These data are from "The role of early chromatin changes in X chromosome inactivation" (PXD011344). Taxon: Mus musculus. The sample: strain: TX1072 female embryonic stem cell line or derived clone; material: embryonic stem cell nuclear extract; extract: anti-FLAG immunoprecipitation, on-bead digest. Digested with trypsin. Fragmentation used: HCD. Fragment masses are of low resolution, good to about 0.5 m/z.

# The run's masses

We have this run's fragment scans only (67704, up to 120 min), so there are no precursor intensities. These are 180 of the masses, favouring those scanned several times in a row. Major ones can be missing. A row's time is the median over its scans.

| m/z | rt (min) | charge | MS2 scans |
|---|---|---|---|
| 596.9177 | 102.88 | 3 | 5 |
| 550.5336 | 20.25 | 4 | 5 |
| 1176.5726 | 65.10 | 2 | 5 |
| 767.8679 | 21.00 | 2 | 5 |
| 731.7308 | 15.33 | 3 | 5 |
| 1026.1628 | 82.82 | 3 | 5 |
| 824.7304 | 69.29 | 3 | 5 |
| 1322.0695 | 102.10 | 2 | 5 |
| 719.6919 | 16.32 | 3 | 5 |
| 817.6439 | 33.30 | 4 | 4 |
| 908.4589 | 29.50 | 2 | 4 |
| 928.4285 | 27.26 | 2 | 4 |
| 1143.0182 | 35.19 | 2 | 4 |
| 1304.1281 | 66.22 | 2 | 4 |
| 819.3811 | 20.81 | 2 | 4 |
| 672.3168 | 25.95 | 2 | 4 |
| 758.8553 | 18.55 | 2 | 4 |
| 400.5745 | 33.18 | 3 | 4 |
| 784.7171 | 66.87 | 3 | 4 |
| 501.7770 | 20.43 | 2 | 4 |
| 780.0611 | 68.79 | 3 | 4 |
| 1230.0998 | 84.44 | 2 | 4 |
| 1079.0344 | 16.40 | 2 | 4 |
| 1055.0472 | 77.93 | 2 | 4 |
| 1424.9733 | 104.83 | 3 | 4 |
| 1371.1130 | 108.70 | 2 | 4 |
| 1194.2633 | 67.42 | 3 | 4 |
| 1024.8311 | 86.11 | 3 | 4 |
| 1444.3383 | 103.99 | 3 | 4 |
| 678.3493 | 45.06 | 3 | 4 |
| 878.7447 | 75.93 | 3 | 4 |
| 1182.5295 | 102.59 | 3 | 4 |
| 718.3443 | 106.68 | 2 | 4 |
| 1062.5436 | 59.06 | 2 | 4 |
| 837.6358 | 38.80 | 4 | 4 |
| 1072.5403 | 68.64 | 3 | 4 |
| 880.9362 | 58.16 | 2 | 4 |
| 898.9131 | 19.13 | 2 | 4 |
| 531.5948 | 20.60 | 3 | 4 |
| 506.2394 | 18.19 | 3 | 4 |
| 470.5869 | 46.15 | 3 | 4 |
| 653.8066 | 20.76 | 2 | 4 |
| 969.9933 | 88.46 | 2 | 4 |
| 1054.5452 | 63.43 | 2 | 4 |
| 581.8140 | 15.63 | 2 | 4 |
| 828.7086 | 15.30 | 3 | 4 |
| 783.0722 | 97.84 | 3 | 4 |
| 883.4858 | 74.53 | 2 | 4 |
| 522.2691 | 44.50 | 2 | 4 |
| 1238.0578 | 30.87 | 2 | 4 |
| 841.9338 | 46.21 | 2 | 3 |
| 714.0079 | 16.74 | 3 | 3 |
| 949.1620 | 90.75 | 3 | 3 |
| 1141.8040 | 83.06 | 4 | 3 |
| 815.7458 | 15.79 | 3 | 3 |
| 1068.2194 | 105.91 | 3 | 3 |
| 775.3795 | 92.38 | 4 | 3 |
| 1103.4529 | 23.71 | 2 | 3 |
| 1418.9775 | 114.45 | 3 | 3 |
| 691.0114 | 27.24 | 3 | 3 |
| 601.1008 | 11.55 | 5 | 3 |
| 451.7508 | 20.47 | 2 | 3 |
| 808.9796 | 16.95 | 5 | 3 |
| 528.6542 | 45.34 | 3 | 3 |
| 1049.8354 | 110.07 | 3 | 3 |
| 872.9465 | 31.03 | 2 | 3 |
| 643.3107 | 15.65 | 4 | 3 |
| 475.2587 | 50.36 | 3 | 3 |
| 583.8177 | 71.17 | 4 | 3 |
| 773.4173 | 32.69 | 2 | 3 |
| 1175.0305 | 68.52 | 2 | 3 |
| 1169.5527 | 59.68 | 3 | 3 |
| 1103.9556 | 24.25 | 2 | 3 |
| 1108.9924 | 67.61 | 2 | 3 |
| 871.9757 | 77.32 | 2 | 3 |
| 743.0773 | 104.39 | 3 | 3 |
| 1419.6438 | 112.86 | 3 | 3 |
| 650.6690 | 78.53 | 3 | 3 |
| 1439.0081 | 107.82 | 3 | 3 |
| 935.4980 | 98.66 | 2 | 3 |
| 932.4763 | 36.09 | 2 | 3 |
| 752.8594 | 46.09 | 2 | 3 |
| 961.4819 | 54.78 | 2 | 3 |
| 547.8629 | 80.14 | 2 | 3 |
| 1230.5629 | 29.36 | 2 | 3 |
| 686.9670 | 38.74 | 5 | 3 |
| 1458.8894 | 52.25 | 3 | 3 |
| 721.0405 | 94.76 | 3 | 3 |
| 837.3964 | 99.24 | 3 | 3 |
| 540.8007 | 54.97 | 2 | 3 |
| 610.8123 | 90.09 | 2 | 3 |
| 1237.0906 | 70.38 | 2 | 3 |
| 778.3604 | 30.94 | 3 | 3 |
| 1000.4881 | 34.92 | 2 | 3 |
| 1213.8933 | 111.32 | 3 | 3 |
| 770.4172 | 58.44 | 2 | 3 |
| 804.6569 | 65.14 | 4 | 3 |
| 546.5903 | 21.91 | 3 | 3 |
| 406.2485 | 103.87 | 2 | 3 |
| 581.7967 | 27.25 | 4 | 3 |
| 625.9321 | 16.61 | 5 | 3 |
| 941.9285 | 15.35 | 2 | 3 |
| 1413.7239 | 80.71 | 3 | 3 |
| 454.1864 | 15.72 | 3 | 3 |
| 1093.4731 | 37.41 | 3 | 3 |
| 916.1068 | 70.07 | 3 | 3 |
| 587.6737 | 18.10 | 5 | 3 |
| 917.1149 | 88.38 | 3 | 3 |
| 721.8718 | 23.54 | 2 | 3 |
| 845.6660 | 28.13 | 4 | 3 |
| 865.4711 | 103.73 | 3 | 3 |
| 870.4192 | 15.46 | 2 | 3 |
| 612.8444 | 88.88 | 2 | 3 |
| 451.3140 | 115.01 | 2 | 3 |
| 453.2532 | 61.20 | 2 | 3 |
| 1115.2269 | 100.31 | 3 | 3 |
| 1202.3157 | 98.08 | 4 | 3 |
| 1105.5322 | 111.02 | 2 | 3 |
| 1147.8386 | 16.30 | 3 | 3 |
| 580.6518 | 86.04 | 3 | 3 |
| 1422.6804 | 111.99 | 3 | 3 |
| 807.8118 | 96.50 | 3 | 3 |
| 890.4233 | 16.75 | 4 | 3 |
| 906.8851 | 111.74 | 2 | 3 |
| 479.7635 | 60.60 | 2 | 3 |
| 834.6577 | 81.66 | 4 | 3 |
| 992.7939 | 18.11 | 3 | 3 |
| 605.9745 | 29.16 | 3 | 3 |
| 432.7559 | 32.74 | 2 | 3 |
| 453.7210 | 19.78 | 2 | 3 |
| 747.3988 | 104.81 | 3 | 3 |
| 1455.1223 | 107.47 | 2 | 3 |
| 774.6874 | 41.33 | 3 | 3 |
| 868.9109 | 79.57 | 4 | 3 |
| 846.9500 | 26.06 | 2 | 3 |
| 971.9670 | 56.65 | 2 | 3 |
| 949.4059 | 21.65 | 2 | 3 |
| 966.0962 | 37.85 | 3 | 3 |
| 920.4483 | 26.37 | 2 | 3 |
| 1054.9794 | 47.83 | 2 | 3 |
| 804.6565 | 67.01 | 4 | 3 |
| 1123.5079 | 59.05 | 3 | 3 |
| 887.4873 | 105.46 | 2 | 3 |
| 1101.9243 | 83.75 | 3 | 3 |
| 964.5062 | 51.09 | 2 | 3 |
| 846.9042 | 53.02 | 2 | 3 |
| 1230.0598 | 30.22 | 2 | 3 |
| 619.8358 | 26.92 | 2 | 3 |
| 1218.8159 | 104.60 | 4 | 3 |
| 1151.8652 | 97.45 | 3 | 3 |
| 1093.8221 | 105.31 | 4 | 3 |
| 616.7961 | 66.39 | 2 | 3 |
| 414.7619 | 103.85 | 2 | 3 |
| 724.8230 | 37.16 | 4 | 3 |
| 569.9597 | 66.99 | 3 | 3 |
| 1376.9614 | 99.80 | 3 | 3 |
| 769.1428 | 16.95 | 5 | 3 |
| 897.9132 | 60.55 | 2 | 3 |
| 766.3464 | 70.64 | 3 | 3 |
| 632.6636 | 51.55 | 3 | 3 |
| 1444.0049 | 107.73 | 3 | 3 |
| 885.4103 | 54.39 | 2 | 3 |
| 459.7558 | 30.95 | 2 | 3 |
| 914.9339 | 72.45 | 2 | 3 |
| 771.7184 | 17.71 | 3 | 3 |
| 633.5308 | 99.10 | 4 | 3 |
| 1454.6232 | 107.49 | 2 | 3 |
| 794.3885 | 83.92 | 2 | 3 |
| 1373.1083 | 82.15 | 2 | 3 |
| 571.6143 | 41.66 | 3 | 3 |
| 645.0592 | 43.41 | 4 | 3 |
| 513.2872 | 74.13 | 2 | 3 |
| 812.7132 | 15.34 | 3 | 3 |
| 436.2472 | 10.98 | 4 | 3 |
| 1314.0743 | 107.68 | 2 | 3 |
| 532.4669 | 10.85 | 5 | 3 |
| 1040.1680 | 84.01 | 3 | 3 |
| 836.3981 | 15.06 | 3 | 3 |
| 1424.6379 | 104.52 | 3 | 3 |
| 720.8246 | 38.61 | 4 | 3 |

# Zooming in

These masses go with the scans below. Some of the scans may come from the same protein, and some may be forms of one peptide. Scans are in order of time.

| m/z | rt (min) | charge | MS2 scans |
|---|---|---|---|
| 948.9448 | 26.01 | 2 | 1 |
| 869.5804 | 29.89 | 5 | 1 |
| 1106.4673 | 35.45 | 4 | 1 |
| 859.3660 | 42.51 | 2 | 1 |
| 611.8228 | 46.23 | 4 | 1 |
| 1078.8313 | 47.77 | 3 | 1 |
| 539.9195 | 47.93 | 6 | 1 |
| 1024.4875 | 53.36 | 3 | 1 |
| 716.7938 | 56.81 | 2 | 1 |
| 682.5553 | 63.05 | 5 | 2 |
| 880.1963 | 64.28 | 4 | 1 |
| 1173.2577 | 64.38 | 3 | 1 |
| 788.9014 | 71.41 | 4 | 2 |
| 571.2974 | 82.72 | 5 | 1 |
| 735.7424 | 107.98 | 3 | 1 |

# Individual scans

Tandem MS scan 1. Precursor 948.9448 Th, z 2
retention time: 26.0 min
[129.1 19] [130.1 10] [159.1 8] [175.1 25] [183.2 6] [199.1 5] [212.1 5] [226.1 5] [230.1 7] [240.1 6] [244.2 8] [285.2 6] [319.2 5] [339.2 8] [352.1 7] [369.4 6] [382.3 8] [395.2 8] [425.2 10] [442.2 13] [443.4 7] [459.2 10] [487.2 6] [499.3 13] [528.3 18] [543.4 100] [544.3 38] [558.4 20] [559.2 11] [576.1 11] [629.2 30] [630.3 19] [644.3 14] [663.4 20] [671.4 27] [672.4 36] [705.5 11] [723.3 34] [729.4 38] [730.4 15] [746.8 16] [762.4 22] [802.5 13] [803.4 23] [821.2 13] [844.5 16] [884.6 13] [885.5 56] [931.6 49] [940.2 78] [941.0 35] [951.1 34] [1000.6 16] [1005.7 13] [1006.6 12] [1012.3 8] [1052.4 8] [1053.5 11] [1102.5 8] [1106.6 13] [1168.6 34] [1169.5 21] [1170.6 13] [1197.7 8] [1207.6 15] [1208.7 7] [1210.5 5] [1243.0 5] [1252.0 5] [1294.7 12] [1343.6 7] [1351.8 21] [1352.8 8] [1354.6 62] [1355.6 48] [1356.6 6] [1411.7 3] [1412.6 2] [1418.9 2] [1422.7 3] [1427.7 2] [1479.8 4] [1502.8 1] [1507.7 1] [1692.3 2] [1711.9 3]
Best match: WSGGPGPREEDADTPGLR
Certainty: 99%
Other possibilities: -
Protein: Rho guanine nucleotide exchange factor 17 (Arhgef17, Q80U35)
Assigned peaks:
- y1+, 175.1
- y4-NH3+, 425.2
- y4+, 442.2
- y9++, 487.2
- y5+, 543.4
- y5+ 13C, 544.3
- y7+, 729.4
- y7+ 13C, 730.4
- y16-H2O++, 803.4
- y8+, 844.5
- precursor-H2O++, 940.2
- b10+, 1053.5
- y10+, 1102.5
- b11+, 1168.6
- b11+ 13C, 1169.5
- b13+, 1354.6
- a14+, 1427.7

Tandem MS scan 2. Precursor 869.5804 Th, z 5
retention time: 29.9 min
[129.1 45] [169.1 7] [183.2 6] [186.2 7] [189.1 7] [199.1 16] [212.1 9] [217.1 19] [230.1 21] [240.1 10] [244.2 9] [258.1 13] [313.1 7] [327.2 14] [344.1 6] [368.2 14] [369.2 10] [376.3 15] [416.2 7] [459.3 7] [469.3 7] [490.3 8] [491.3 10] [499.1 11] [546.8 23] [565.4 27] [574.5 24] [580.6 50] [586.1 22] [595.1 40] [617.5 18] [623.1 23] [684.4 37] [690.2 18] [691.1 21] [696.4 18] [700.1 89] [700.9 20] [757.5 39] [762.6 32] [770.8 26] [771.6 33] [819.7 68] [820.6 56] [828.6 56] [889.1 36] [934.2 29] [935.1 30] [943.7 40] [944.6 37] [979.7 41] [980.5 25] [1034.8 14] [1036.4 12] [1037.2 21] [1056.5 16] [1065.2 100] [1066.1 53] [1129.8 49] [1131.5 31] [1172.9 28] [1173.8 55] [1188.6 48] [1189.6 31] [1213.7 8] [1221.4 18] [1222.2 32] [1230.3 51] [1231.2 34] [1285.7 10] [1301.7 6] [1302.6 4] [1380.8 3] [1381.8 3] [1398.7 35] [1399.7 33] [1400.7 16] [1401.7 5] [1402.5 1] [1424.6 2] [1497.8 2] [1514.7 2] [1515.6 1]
Best match: QEKPVNGEDKGDSGVDTQNSEGNADEEDPLGPNCYYDKTK isolated at M+1
Certainty: 40%
Other possibilities: QEKPVNGEDKGDSGVDTQN[Deamidated]SEGNADEEDPLGPNCYYDKTK, 20%; QEKPVN[Deamidated]GEDKGDSGVDTQNSEGNADEEDPLGPNCYYDKTK, 10%; QEKPVNGEDKGDSGVDTQ[Deamidated]NSEGNADEEDPLGPNCYYDKTK, 10%; none of these, 20%
Protein: Protein LSM14 homolog A (Lsm14a, Q8K2F8), if the peptide is right
Assigned peaks, taking the likeliest candidate:
- y1-H2O+, 129.1
- y3++, 189.1
- a2+ or y2-H2O+, 230.1
- b2-H2O+, 240.1
- b2+, 258.1
- b3-H2O+, 368.2
- y3+, 376.3
- y4+, 491.3
- b9++, 499.1
- b5-NH3+, 565.4
- y10++, 595.1
- b6+, 696.4
- y12++, 700.1
- y13++, 757.5
- b15++, 770.8
- b24+++, 819.7
- b16++, 828.6
- y25+++, 935.1
- y17++, 979.7
- b20-H2O++ or y8+, 1034.8
- y18++, 1036.4
- y19++, 1065.2
- y20++, 1129.8
- y9+, 1131.5
- y21++, 1172.9
- y10+, 1188.6
- y10+ 13C, 1189.6
- y22++, 1230.3
- y11+, 1301.7
- y11+ 13C, 1302.6
- y12-H2O+, 1380.8
- y12-NH3+, 1381.8
- y12+, 1398.7
- y12+ 13C, 1399.7
- y28-H2O++, 1514.7

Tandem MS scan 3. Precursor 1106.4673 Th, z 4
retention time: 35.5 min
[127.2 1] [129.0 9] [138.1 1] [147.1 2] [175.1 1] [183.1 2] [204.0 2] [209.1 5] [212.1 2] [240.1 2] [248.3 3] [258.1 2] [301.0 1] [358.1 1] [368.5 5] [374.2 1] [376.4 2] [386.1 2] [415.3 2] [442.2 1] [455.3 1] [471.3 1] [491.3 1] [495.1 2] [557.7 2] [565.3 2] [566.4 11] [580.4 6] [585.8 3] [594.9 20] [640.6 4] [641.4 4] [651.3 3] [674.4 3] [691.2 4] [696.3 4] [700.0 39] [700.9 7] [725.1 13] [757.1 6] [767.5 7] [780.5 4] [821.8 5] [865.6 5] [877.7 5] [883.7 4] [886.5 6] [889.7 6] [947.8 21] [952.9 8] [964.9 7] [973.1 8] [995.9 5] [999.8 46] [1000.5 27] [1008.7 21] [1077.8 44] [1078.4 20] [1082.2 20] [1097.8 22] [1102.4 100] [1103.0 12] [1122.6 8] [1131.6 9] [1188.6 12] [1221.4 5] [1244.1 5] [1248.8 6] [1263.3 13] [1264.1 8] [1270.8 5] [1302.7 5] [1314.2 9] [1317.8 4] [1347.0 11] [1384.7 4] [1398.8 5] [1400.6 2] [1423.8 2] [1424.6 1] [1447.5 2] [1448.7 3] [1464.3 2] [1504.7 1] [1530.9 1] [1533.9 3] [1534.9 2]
Best match: QEKPVNGEDKGDSGVDTQNS[Phospho]EGNADEEDPLGPNCYYDKTK
Certainty: 55%
Other possibilities: QEKPVNGEDKGDS[Phospho]GVDTQNSEGNADEEDPLGPNCYYDKTK, 15%; QEKPVNGEDKGDSGVDT[Phospho]QNSEGNADEEDPLGPNCYYDKTK, 15%; none of these, 15%
Protein: Protein LSM14 homolog A (Lsm14a, Q8K2F8)
Assigned peaks, taking the likeliest candidate:
- y1-H2O+, 129.0
- y1+, 147.1
- b2-H2O+, 240.1
- y2+, 248.3
- b2+, 258.1
- b5-NH3+, 565.3
- y9++, 566.4
- y10++, 594.9
- b6+, 696.3
- y12++, 700.0
- y15++, 886.5
- b19++, 999.8
- precursor-H3PO4++++, 1082.2
- precursor-H2O++++, 1102.4
- y9+, 1131.6
- y10+, 1188.6
- y22-H3PO4++, 1221.4
- y36+++ or y37-H3PO4+++, 1314.2
- y37+++, 1347.0
- y12+, 1398.8

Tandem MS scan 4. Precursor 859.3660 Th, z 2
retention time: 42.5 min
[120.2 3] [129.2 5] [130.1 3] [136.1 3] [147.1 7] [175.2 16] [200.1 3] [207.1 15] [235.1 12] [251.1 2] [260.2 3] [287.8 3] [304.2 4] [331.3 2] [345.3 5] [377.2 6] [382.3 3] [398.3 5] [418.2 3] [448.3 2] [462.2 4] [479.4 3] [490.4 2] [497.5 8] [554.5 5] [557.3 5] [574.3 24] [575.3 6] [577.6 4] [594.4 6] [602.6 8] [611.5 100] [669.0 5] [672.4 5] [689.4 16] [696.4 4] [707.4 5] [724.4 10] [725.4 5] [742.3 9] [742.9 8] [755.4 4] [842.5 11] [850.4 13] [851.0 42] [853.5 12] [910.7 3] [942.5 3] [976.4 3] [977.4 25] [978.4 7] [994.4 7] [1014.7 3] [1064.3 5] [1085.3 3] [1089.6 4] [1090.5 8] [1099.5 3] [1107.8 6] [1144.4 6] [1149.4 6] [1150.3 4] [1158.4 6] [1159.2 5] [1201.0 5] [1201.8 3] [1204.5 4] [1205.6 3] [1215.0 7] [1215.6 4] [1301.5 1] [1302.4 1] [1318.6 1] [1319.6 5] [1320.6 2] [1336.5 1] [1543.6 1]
Best match: SFFDNISCDDNRER
Certainty: 98%
Other possibilities: -
Protein: Protein LSM14 homolog A (Lsm14a, Q8K2F8)
Assigned peaks:
- imm(F), 120.2
- y1+, 175.2
- a2+, 207.1
- b2+, 235.1
- y2+, 304.2
- b3+, 382.3
- b4-H2O+, 479.4
- y8++ or b4+, 497.5
- y4-NH3+, 557.3
- y4+, 574.3
- y4+ 13C, 575.3
- b5-NH3+, 594.4
- y10-H2O++, 602.6
- y10++, 611.5
- y11++, 669.0
- y5-NH3+, 672.4
- y5+, 689.4
- a6+, 696.4
- b6-NH3+, 707.4
- b6+, 724.4
- b6+ 13C, 725.4
- y12++, 742.3
- precursor-H2O++, 850.4
- y8-H2O+, 976.4
- y8-NH3+, 977.4
- y8-NH3+ 13C, 978.4
- y8+, 994.4
- y9-H2O+, 1089.6
- y9-NH3+, 1090.5
- b10+, 1144.4
- y10-NH3+, 1204.5
- y10-NH3+ 13C, 1205.6
- y11-H2O+, 1318.6
- y11-NH3+, 1319.6
- y11-NH3+ 13C, 1320.6
- y11+, 1336.5
- b13+, 1543.6

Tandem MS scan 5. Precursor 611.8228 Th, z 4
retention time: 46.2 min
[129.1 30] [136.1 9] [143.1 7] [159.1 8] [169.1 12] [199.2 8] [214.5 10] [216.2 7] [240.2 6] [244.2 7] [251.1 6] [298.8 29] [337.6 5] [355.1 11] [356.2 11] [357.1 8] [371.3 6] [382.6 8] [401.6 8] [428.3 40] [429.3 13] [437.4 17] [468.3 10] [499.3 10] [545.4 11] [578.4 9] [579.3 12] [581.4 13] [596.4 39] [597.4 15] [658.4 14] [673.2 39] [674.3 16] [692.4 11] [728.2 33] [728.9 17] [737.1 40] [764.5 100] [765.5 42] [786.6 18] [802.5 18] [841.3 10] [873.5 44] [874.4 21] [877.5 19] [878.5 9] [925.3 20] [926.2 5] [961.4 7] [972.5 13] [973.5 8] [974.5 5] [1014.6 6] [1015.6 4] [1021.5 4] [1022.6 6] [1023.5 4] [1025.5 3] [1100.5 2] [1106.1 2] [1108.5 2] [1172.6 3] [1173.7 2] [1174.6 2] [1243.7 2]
Best match: KSPTMEQAVQTASAHLPAPAPVGR
Certainty: 99%
Other possibilities: -
Protein: Protein LSM14 homolog A (Lsm14a, Q8K2F8)
Assigned peaks:
- b2-NH3+, 199.2
- b2+, 216.2
- y6++, 298.8
- y4+, 428.3
- y4+ 13C, 429.3
- b8++, 437.4
- y5+, 499.3
- b5+, 545.4
- y6-NH3+, 579.3
- y6+, 596.4
- y6+ 13C, 597.4
- y14++ or b20+++, 673.2
- y15++, 737.1
- y8+, 764.5
- y8+ 13C, 765.5
- y16++, 786.6
- b7+, 802.5
- b16++, 841.3
- b8+, 873.5
- b8+ 13C, 874.4
- y9+, 877.5
- y9+ 13C, 878.5
- b18++, 925.3
- b9+, 972.5
- y10+, 1014.6
- y10+ 13C, 1015.6
- b10+, 1100.5
- y12+, 1172.6
- y12+ 13C, 1173.7
- y13+, 1243.7

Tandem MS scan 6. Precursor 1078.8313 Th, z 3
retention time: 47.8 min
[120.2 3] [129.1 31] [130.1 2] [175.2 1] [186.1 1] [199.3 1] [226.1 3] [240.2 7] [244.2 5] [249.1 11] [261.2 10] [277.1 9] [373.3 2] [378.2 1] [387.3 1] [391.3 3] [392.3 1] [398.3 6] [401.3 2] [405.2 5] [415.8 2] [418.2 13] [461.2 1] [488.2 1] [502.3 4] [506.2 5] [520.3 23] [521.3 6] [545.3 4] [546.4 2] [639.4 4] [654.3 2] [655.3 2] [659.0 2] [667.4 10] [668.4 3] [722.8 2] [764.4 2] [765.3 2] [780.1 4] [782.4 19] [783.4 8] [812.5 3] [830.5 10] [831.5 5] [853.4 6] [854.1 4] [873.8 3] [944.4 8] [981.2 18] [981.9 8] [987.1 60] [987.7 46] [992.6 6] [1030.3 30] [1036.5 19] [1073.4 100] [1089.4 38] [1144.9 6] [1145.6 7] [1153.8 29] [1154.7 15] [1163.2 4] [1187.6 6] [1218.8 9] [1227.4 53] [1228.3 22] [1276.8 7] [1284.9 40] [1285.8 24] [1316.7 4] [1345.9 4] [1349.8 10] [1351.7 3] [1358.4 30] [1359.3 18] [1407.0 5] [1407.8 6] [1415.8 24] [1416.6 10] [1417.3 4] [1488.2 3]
Best match: FEKDFDFESANAQFNKEEIDREFHNK
Certainty: 99%
Other possibilities: -
Protein: Protein LSM14 homolog A (Lsm14a, Q8K2F8)
Assigned peaks:
- y1-H2O+, 129.1
- y2-NH3+, 244.2
- a2+, 249.1
- y2+, 261.2
- b2+, 277.1
- y3+, 398.3
- b3+, 405.2
- b4-H2O+, 502.3
- b4+, 520.3
- b4+ 13C, 521.3
- y4+, 545.3
- y4+ 13C, 546.4
- a5+, 639.4
- y10++, 659.0
- b5+, 667.4
- b5+ 13C, 668.4
- y12++, 780.1
- b6+, 782.4
- b6+ 13C, 783.4
- y6-H2O+, 812.5
- y6+, 830.5
- y6+ 13C, 831.5
- y13++, 853.4
- y24-H2O+++ or y24-NH3+++, 981.2
- y24+++, 987.1
- b25+++ or y25+++, 1030.3
- y17-H2O++, 1036.5
- y18++ or b18++, 1089.4
- y19++, 1153.8
- y9+, 1187.6
- y20++, 1227.4
- y21++, 1284.9
- y10+, 1316.7
- b22++, 1345.9
- y22++, 1358.4
- y23++, 1415.8

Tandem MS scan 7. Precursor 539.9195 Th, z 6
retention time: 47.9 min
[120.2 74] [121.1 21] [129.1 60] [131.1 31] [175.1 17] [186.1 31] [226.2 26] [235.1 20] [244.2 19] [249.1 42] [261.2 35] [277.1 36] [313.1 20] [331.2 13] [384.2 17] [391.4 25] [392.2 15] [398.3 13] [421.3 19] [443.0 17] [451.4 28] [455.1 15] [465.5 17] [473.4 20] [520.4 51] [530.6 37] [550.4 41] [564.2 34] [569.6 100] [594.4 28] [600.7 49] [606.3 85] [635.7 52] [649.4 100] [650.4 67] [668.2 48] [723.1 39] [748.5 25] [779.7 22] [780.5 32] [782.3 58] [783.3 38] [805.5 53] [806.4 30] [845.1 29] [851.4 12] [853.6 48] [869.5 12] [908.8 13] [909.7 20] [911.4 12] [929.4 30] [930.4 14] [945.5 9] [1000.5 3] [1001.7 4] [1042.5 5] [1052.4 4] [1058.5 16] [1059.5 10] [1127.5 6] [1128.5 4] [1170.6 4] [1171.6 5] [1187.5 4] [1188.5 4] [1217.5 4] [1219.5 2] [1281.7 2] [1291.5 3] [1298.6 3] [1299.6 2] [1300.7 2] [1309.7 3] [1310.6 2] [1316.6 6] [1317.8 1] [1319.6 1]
Same neutral mass as scan 6, in a different charge state and at about the same time. The peaks in common include scan 6's b2+, b6+, y2+, y3+, y9+, y10+ and y13++.
Best match: FEKDFDFESANAQFNKEEIDREFHNK
Certainty: 99%
Other possibilities: -
Protein: Protein LSM14 homolog A (Lsm14a, Q8K2F8)
Assigned peaks:
- imm(F), 120.2
- y1-H2O+, 129.1
- y2++, 131.1
- y2-NH3+, 244.2
- a2+, 249.1
- y2+, 261.2
- b2+, 277.1
- y3+, 398.3
- b7++, 465.5
- y7++, 473.4
- y13+++, 569.6
- y9++, 594.4
- y15+++, 635.7
- y11++, 723.1
- b6+, 782.3
- b6+ 13C, 783.3
- y13++, 853.6
- b7-H2O+, 911.4
- b7+, 929.4
- b7+ 13C, 930.4
- y7+, 945.5
- b8+ or y8+, 1058.5
- b9-H2O+, 1127.5
- y9-NH3+, 1170.6
- y9+, 1187.5
- a10+, 1188.5
- y10-H2O+, 1298.6
- y10+, 1316.6

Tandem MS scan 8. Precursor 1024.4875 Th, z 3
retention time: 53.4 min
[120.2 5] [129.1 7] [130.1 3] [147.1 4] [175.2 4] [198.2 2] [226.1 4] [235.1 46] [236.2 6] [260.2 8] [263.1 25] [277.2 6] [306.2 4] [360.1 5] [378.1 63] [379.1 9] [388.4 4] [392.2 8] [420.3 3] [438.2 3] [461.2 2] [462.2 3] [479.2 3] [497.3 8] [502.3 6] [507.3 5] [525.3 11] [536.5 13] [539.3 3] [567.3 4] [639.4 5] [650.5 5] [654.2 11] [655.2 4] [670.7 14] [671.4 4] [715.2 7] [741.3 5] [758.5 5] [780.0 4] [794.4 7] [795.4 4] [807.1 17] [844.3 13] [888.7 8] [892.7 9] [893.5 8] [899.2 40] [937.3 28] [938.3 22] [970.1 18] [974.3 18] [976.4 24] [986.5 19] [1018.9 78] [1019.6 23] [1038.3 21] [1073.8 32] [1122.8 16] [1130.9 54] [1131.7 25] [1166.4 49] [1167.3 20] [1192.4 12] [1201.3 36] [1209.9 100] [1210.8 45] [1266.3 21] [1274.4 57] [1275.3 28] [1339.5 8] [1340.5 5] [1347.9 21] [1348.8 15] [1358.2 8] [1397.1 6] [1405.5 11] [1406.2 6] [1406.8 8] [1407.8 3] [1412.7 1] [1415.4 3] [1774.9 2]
Best match: DFDFESANAQFNKEEIDREFHNKLK
Certainty: 99%
Other possibilities: -
Protein: Protein LSM14 homolog A (Lsm14a, Q8K2F8)
Assigned peaks:
- imm(F), 120.2
- y1-H2O+, 129.1
- y1+, 147.1
- a2+, 235.1
- y2+, 260.2
- b2+, 263.1
- b3-H2O+, 360.1
- b3+, 378.1
- b3+ 13C, 379.1
- y3+, 388.4
- a4+, 497.3
- y4+, 502.3
- b4-H2O+, 507.3
- b4+, 525.3
- y8++, 536.5
- y5+, 639.4
- y10++, 650.5
- b5+, 654.2
- b5+ 13C, 655.2
- y11++, 715.2
- b6+, 741.3
- b7-H2O+, 794.4
- b7-H2O+ 13C, 795.4
- y20+++, 807.1
- y22+++, 899.2
- y23+++, 937.3
- y15++, 974.3
- y24+++, 986.5
- precursor-H2O+++, 1018.9
- y16++, 1038.3
- y17++, 1073.8
- y18++, 1130.9
- y19++, 1166.4
- y20++, 1209.9
- y21++, 1274.4
- y22++, 1347.9
- y23++, 1405.5
- b23++, 1406.8

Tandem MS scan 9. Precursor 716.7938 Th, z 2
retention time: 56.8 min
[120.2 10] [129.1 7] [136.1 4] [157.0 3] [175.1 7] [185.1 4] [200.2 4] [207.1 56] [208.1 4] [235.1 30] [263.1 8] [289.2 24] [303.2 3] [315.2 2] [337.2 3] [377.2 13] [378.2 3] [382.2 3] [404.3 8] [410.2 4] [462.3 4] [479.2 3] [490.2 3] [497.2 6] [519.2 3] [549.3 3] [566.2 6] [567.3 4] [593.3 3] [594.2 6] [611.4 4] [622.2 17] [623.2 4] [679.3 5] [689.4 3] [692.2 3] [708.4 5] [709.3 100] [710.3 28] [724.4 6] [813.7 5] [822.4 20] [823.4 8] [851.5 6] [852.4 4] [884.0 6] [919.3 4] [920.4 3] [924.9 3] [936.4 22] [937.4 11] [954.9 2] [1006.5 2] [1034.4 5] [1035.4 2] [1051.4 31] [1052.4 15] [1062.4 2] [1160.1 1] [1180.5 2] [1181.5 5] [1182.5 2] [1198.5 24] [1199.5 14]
Compared with scan 4, this peptide measures about 285.14 Da lighter. The peaks in common include that scan's b2+, b3+, b6+ and y1+. Shifted by that mass: scan 4's y4+ to 289.2 (y2+ here), y5+ to 404.3 (y3+ here), y8+ to 709.3 (y6+ here), y11+ to 1051.4 (y9+ here).
Best match: SFFDNISCDDNR
Certainty: 99%
Other possibilities: -
Protein: Protein LSM14 homolog A (Lsm14a, Q8K2F8)
Assigned peaks:
- imm(F), 120.2
- y1-H2O+, 157.0
- y1+, 175.1
- a2+, 207.1
- b2+, 235.1
- y2+, 289.2
- b3+, 382.2
- y3+, 404.3
- b4-H2O+, 479.2
- b4+, 497.2
- y4+, 519.2
- b5-H2O+, 593.3
- b5-NH3+, 594.2
- b5+, 611.4
- y5+, 622.2
- y5+ 13C, 623.2
- y6-NH3+, 692.2
- y6+, 709.3
- y6+ 13C, 710.3
- b6+, 724.4
- y7+, 822.4
- y7+ 13C, 823.4
- y8-NH3+, 919.3
- y8-NH3+ 13C, 920.4
- y8+, 936.4
- y8+ 13C, 937.4
- y9-NH3+, 1034.4
- y9-NH3+ 13C, 1035.4
- y9+, 1051.4
- y9+ 13C, 1052.4
- y10-H2O+, 1180.5
- y10-NH3+, 1181.5
- y10-NH3+ 13C, 1182.5
- y10+, 1198.5
- y10+ 13C, 1199.5

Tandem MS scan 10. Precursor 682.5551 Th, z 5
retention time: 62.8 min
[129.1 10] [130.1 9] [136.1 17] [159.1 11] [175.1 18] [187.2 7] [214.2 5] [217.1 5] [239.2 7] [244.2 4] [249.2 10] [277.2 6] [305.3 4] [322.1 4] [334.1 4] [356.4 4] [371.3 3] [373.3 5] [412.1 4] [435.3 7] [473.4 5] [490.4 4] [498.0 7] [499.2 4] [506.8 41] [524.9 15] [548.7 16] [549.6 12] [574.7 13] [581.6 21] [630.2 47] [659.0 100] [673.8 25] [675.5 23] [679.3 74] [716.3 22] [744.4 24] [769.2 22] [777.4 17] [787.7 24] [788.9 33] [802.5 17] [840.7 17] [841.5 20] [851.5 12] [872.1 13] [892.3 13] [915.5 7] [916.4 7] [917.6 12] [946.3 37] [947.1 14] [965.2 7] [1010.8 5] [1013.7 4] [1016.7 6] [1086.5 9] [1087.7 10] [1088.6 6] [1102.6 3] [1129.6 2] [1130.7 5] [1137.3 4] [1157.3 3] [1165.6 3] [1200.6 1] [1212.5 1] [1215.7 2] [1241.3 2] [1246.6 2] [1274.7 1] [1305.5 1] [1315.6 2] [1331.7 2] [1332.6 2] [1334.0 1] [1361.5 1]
Best match: VRSFGTEDRPTDRPIPPRDEVFEYIIFR isolated at M+1
Certainty: 99%
Other possibilities: -
Protein: Protein LSM14 homolog A (Lsm14a, Q8K2F8)
Assigned peaks:
- b2++, 129.1
- imm(Y), 136.1
- y1+, 175.1
- b2-NH3+, 239.2
- y2-NH3+, 305.3
- y2+, 322.1
- y5++, 356.4
- y3+, 435.3
- b4-NH3+, 473.4
- b4+, 490.4
- b9++, 524.9
- b6-H2O+, 630.2
- b7+, 777.4
- y19+++, 787.7
- y6+, 840.7
- b8+, 892.3
- y15++, 946.3
- y8+, 1086.5
- y9+, 1215.7

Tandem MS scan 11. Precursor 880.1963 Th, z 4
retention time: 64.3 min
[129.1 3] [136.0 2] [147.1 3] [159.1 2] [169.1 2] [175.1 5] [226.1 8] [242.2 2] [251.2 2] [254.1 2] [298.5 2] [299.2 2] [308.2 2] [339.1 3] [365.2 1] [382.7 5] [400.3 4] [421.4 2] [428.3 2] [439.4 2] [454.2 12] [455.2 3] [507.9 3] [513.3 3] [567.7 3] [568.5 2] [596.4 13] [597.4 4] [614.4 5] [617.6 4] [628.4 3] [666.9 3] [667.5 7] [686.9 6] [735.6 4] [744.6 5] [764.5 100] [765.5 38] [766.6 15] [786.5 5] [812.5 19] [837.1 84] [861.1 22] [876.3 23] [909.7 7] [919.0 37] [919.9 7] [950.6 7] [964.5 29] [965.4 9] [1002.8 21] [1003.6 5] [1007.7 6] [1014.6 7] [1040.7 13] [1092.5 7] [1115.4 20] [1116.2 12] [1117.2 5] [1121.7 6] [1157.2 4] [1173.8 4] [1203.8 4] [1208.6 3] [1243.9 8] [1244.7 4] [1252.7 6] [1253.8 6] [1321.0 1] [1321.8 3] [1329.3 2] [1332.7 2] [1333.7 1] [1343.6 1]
Compared with scan 5, this peptide measures about 1073.49 Da heavier. Recurring here: scan 5's y4+, y6+, y8+, y10+ and y16++.
Best match: SSPQLDPLRKS[Phospho]PTMEQAVQTASAHLPAPAPVGR
Certainty: 80%
Other possibilities: none of these, 20%
Protein: Protein LSM14 homolog A (Lsm14a, Q8K2F8), if the peptide is right
Assigned peaks:
- a2+, 147.1
- b3-H2O+, 254.1
- b4+, 400.3
- y4+, 428.3
- y9++, 439.4
- y10++, 507.9
- b5+, 513.3
- y6+, 596.4
- y6+ 13C, 597.4
- b6+, 628.4
- y7+, 667.5
- b13++, 744.6
- y8+, 764.5
- y8+ 13C, 765.5
- y16++, 786.5
- b25+++, 919.0
- y19++, 950.6
- y27+++, 964.5
- y28+++, 1002.8
- y10+, 1014.6
- y29+++, 1040.7
- b21++, 1173.8
- b23-H3PO4++, 1203.8
- b23++, 1252.7

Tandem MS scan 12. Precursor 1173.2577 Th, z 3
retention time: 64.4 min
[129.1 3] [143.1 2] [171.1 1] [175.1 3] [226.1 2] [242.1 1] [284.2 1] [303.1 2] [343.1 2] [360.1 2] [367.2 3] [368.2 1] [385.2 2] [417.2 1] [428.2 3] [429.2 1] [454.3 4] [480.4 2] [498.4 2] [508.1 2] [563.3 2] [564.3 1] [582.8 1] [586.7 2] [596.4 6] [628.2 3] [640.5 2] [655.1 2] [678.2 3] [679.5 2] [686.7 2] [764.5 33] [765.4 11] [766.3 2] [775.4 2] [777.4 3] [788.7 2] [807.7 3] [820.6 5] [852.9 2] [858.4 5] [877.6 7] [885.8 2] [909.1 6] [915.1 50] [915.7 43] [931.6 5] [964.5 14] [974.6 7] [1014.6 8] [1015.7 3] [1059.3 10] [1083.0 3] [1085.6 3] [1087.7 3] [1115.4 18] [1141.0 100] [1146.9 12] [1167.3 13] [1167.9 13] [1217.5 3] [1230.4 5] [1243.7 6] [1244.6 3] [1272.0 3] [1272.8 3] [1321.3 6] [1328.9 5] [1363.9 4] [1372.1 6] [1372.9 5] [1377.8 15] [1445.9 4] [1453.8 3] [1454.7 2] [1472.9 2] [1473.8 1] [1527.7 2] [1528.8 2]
Best match: SSPQLDPLRKS[Phospho]PTMEQAVQTASAHLPAPAPVGR
Certainty: 45%
Other possibilities: SS[Phospho]PQLDPLRKSPTMEQAVQTASAHLPAPAPVGR, 20%; S[Phospho]SPQLDPLRKSPTMEQAVQTASAHLPAPAPVGR, 10%; none of these, 25%
Protein: Protein LSM14 homolog A (Lsm14a, Q8K2F8), if the peptide is right
Assigned peaks, taking the likeliest candidate:
- y4+, 428.2
- b6+, 628.2
- y8+, 764.5
- y8+ 13C, 765.4
- y9+, 877.6
- y27+++, 964.5
- y10+, 1014.6
- y10+ 13C, 1015.7
- y11+, 1085.6
- b19++, 1087.7
- precursor-H3PO4+++, 1141.0
- precursor-H2O+++, 1167.3
- y13+, 1243.7
- y13+ 13C, 1244.6
- b24++, 1321.3
- b25-H3PO4++, 1328.9
- b25++, 1377.8
- y27++, 1445.9

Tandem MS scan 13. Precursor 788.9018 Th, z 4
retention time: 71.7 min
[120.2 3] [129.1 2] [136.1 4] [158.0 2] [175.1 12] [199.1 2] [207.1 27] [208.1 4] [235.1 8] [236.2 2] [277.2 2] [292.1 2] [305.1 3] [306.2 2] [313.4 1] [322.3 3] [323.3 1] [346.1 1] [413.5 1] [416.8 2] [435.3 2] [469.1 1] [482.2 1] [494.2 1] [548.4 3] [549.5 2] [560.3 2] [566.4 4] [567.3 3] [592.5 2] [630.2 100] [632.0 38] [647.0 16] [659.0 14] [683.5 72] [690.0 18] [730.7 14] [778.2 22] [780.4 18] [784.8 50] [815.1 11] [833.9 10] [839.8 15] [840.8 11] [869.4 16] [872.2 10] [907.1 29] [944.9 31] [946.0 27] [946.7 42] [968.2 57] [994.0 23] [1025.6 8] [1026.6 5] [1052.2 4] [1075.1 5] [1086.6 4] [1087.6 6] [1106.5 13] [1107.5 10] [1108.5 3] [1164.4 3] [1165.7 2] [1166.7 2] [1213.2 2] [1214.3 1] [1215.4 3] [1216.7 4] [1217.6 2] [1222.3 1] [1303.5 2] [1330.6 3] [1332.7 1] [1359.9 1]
Best match: SFGTEDRPTDRPIPPRDEVFEYIIFR
Certainty: 99%
Other possibilities: -
Protein: Protein LSM14 homolog A (Lsm14a, Q8K2F8)
Assigned peaks:
- imm(F), 120.2
- imm(Y), 136.1
- y1+, 175.1
- a2+, 207.1
- b2+, 235.1
- b3+, 292.1
- y2-NH3+, 305.1
- y2+, 322.3
- y4+, 548.4
- b11++, 632.0
- b17+++, 647.0
- y16+++, 683.5
- b18+++, 690.0
- precursor-H2O++++, 784.8
- b21+++, 815.1
- b15++, 833.9
- y20+++, 839.8
- b22+++, 869.4
- b23+++, 907.1
- b24+++, 944.9
- y8+, 1086.6
- b10+, 1106.5
- b10+ 13C, 1107.5
- y10+, 1330.6

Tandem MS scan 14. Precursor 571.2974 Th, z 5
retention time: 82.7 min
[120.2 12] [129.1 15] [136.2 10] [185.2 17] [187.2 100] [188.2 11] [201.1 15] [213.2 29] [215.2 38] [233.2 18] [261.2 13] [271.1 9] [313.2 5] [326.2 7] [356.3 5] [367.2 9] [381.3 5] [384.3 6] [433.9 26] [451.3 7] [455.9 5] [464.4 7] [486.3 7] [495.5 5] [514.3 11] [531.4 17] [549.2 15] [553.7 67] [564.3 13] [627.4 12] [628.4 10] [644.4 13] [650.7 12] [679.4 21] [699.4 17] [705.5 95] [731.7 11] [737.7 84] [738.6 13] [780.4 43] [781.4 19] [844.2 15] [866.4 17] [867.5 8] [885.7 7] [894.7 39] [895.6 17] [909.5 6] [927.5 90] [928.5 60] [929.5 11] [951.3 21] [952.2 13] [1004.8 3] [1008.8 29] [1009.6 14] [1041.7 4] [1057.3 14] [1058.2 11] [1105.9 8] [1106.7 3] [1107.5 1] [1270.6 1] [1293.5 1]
Best match: no reliable match

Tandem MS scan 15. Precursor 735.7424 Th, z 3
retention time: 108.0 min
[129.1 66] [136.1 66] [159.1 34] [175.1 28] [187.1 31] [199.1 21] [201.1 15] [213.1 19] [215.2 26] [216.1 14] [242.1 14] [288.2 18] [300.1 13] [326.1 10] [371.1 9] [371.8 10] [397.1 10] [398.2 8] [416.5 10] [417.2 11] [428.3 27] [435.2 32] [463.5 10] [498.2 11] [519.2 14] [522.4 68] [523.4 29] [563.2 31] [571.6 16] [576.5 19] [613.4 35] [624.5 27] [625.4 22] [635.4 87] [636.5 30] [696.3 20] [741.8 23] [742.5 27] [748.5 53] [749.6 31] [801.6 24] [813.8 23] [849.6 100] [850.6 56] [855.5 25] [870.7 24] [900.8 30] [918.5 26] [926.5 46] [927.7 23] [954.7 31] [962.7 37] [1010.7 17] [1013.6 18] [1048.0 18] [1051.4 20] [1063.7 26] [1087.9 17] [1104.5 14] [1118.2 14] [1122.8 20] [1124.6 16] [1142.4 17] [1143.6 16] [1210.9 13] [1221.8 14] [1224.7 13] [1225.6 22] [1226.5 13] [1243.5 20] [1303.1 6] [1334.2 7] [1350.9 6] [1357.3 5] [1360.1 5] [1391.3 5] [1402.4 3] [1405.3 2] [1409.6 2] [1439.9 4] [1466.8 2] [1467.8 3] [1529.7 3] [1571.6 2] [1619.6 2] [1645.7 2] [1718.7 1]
Best match: KSLSNPDIASETLTLLSFLR
Certainty: 99%
Other possibilities: -
Protein: Rho guanine nucleotide exchange factor 17 (Arhgef17, Q80U35)
Assigned peaks:
- y1+, 175.1
- b2-NH3+, 199.1
- y2+, 288.2
- b7++, 371.8
- y3-H2O+, 417.2
- b8++, 428.3
- y3+, 435.2
- y4+, 522.4
- y4+ 13C, 523.4
- b11++, 571.6
- b12-H2O++, 613.4
- y5+, 635.4
- y5+ 13C, 636.5
- b7+, 742.5
- y6+, 748.5
- y6+ 13C, 749.6
- y7+, 849.6
- y7+ 13C, 850.6
- b8+, 855.5
- b9+, 926.5
- b9+ 13C, 927.7
- y8+, 962.7
- b10+, 1013.6
- y9+, 1063.7
- y12+, 1350.9
- b14-H2O+, 1439.9

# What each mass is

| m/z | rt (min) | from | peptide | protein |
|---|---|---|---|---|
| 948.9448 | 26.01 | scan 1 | WSGGPGPREEDADTPGLR | Arhgef17 |
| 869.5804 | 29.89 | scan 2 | QEKPVNGEDKGDSGVDTQNSEGNADEEDPLGPNCYYDKTK isolated at M+1 (only a guess) | Lsm14a, if the peptide is right |
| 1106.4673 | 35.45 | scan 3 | QEKPVNGEDKGDSGVDTQNS[Phospho]EGNADEEDPLGPNCYYDKTK (site uncertain) | Lsm14a |
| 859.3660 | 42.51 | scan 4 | SFFDNISCDDNRER | Lsm14a |
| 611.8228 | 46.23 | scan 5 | KSPTMEQAVQTASAHLPAPAPVGR | Lsm14a |
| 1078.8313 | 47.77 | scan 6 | FEKDFDFESANAQFNKEEIDREFHNK | Lsm14a |
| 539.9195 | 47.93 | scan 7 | FEKDFDFESANAQFNKEEIDREFHNK | Lsm14a |
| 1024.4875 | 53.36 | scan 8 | DFDFESANAQFNKEEIDREFHNKLK | Lsm14a |
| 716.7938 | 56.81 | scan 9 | SFFDNISCDDNR | Lsm14a |
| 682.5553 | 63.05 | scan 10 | VRSFGTEDRPTDRPIPPRDEVFEYIIFR isolated at M+1 | Lsm14a |
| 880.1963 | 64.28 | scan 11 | SSPQLDPLRKS[Phospho]PTMEQAVQTASAHLPAPAPVGR (uncertain) | Lsm14a, if the peptide is right |
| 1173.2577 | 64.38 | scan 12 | SSPQLDPLRKS[Phospho]PTMEQAVQTASAHLPAPAPVGR (only a guess) | Lsm14a, if the peptide is right |
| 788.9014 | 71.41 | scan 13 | SFGTEDRPTDRPIPPRDEVFEYIIFR | Lsm14a |
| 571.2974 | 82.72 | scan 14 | unknown | - |
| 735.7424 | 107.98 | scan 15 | KSLSNPDIASETLTLLSFLR | Arhgef17 |

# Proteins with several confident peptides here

- Scans 1 and 15: 2 peptides of Rho guanine nucleotide exchange factor 17 (Arhgef17, Q80U35). These scans cover residues 22-39 and 455-474 of its 2057 residues.
- Scans 3, 4, 5, 6, 7, 8, 9, 10 and 13: 8 peptides of Protein LSM14 homolog A (Lsm14a, Q8K2F8). These scans cover residues 41-68, 191-214, 291-318 and 327-380 of its 462 residues. Scans 2, 11 and 12 may belong here too.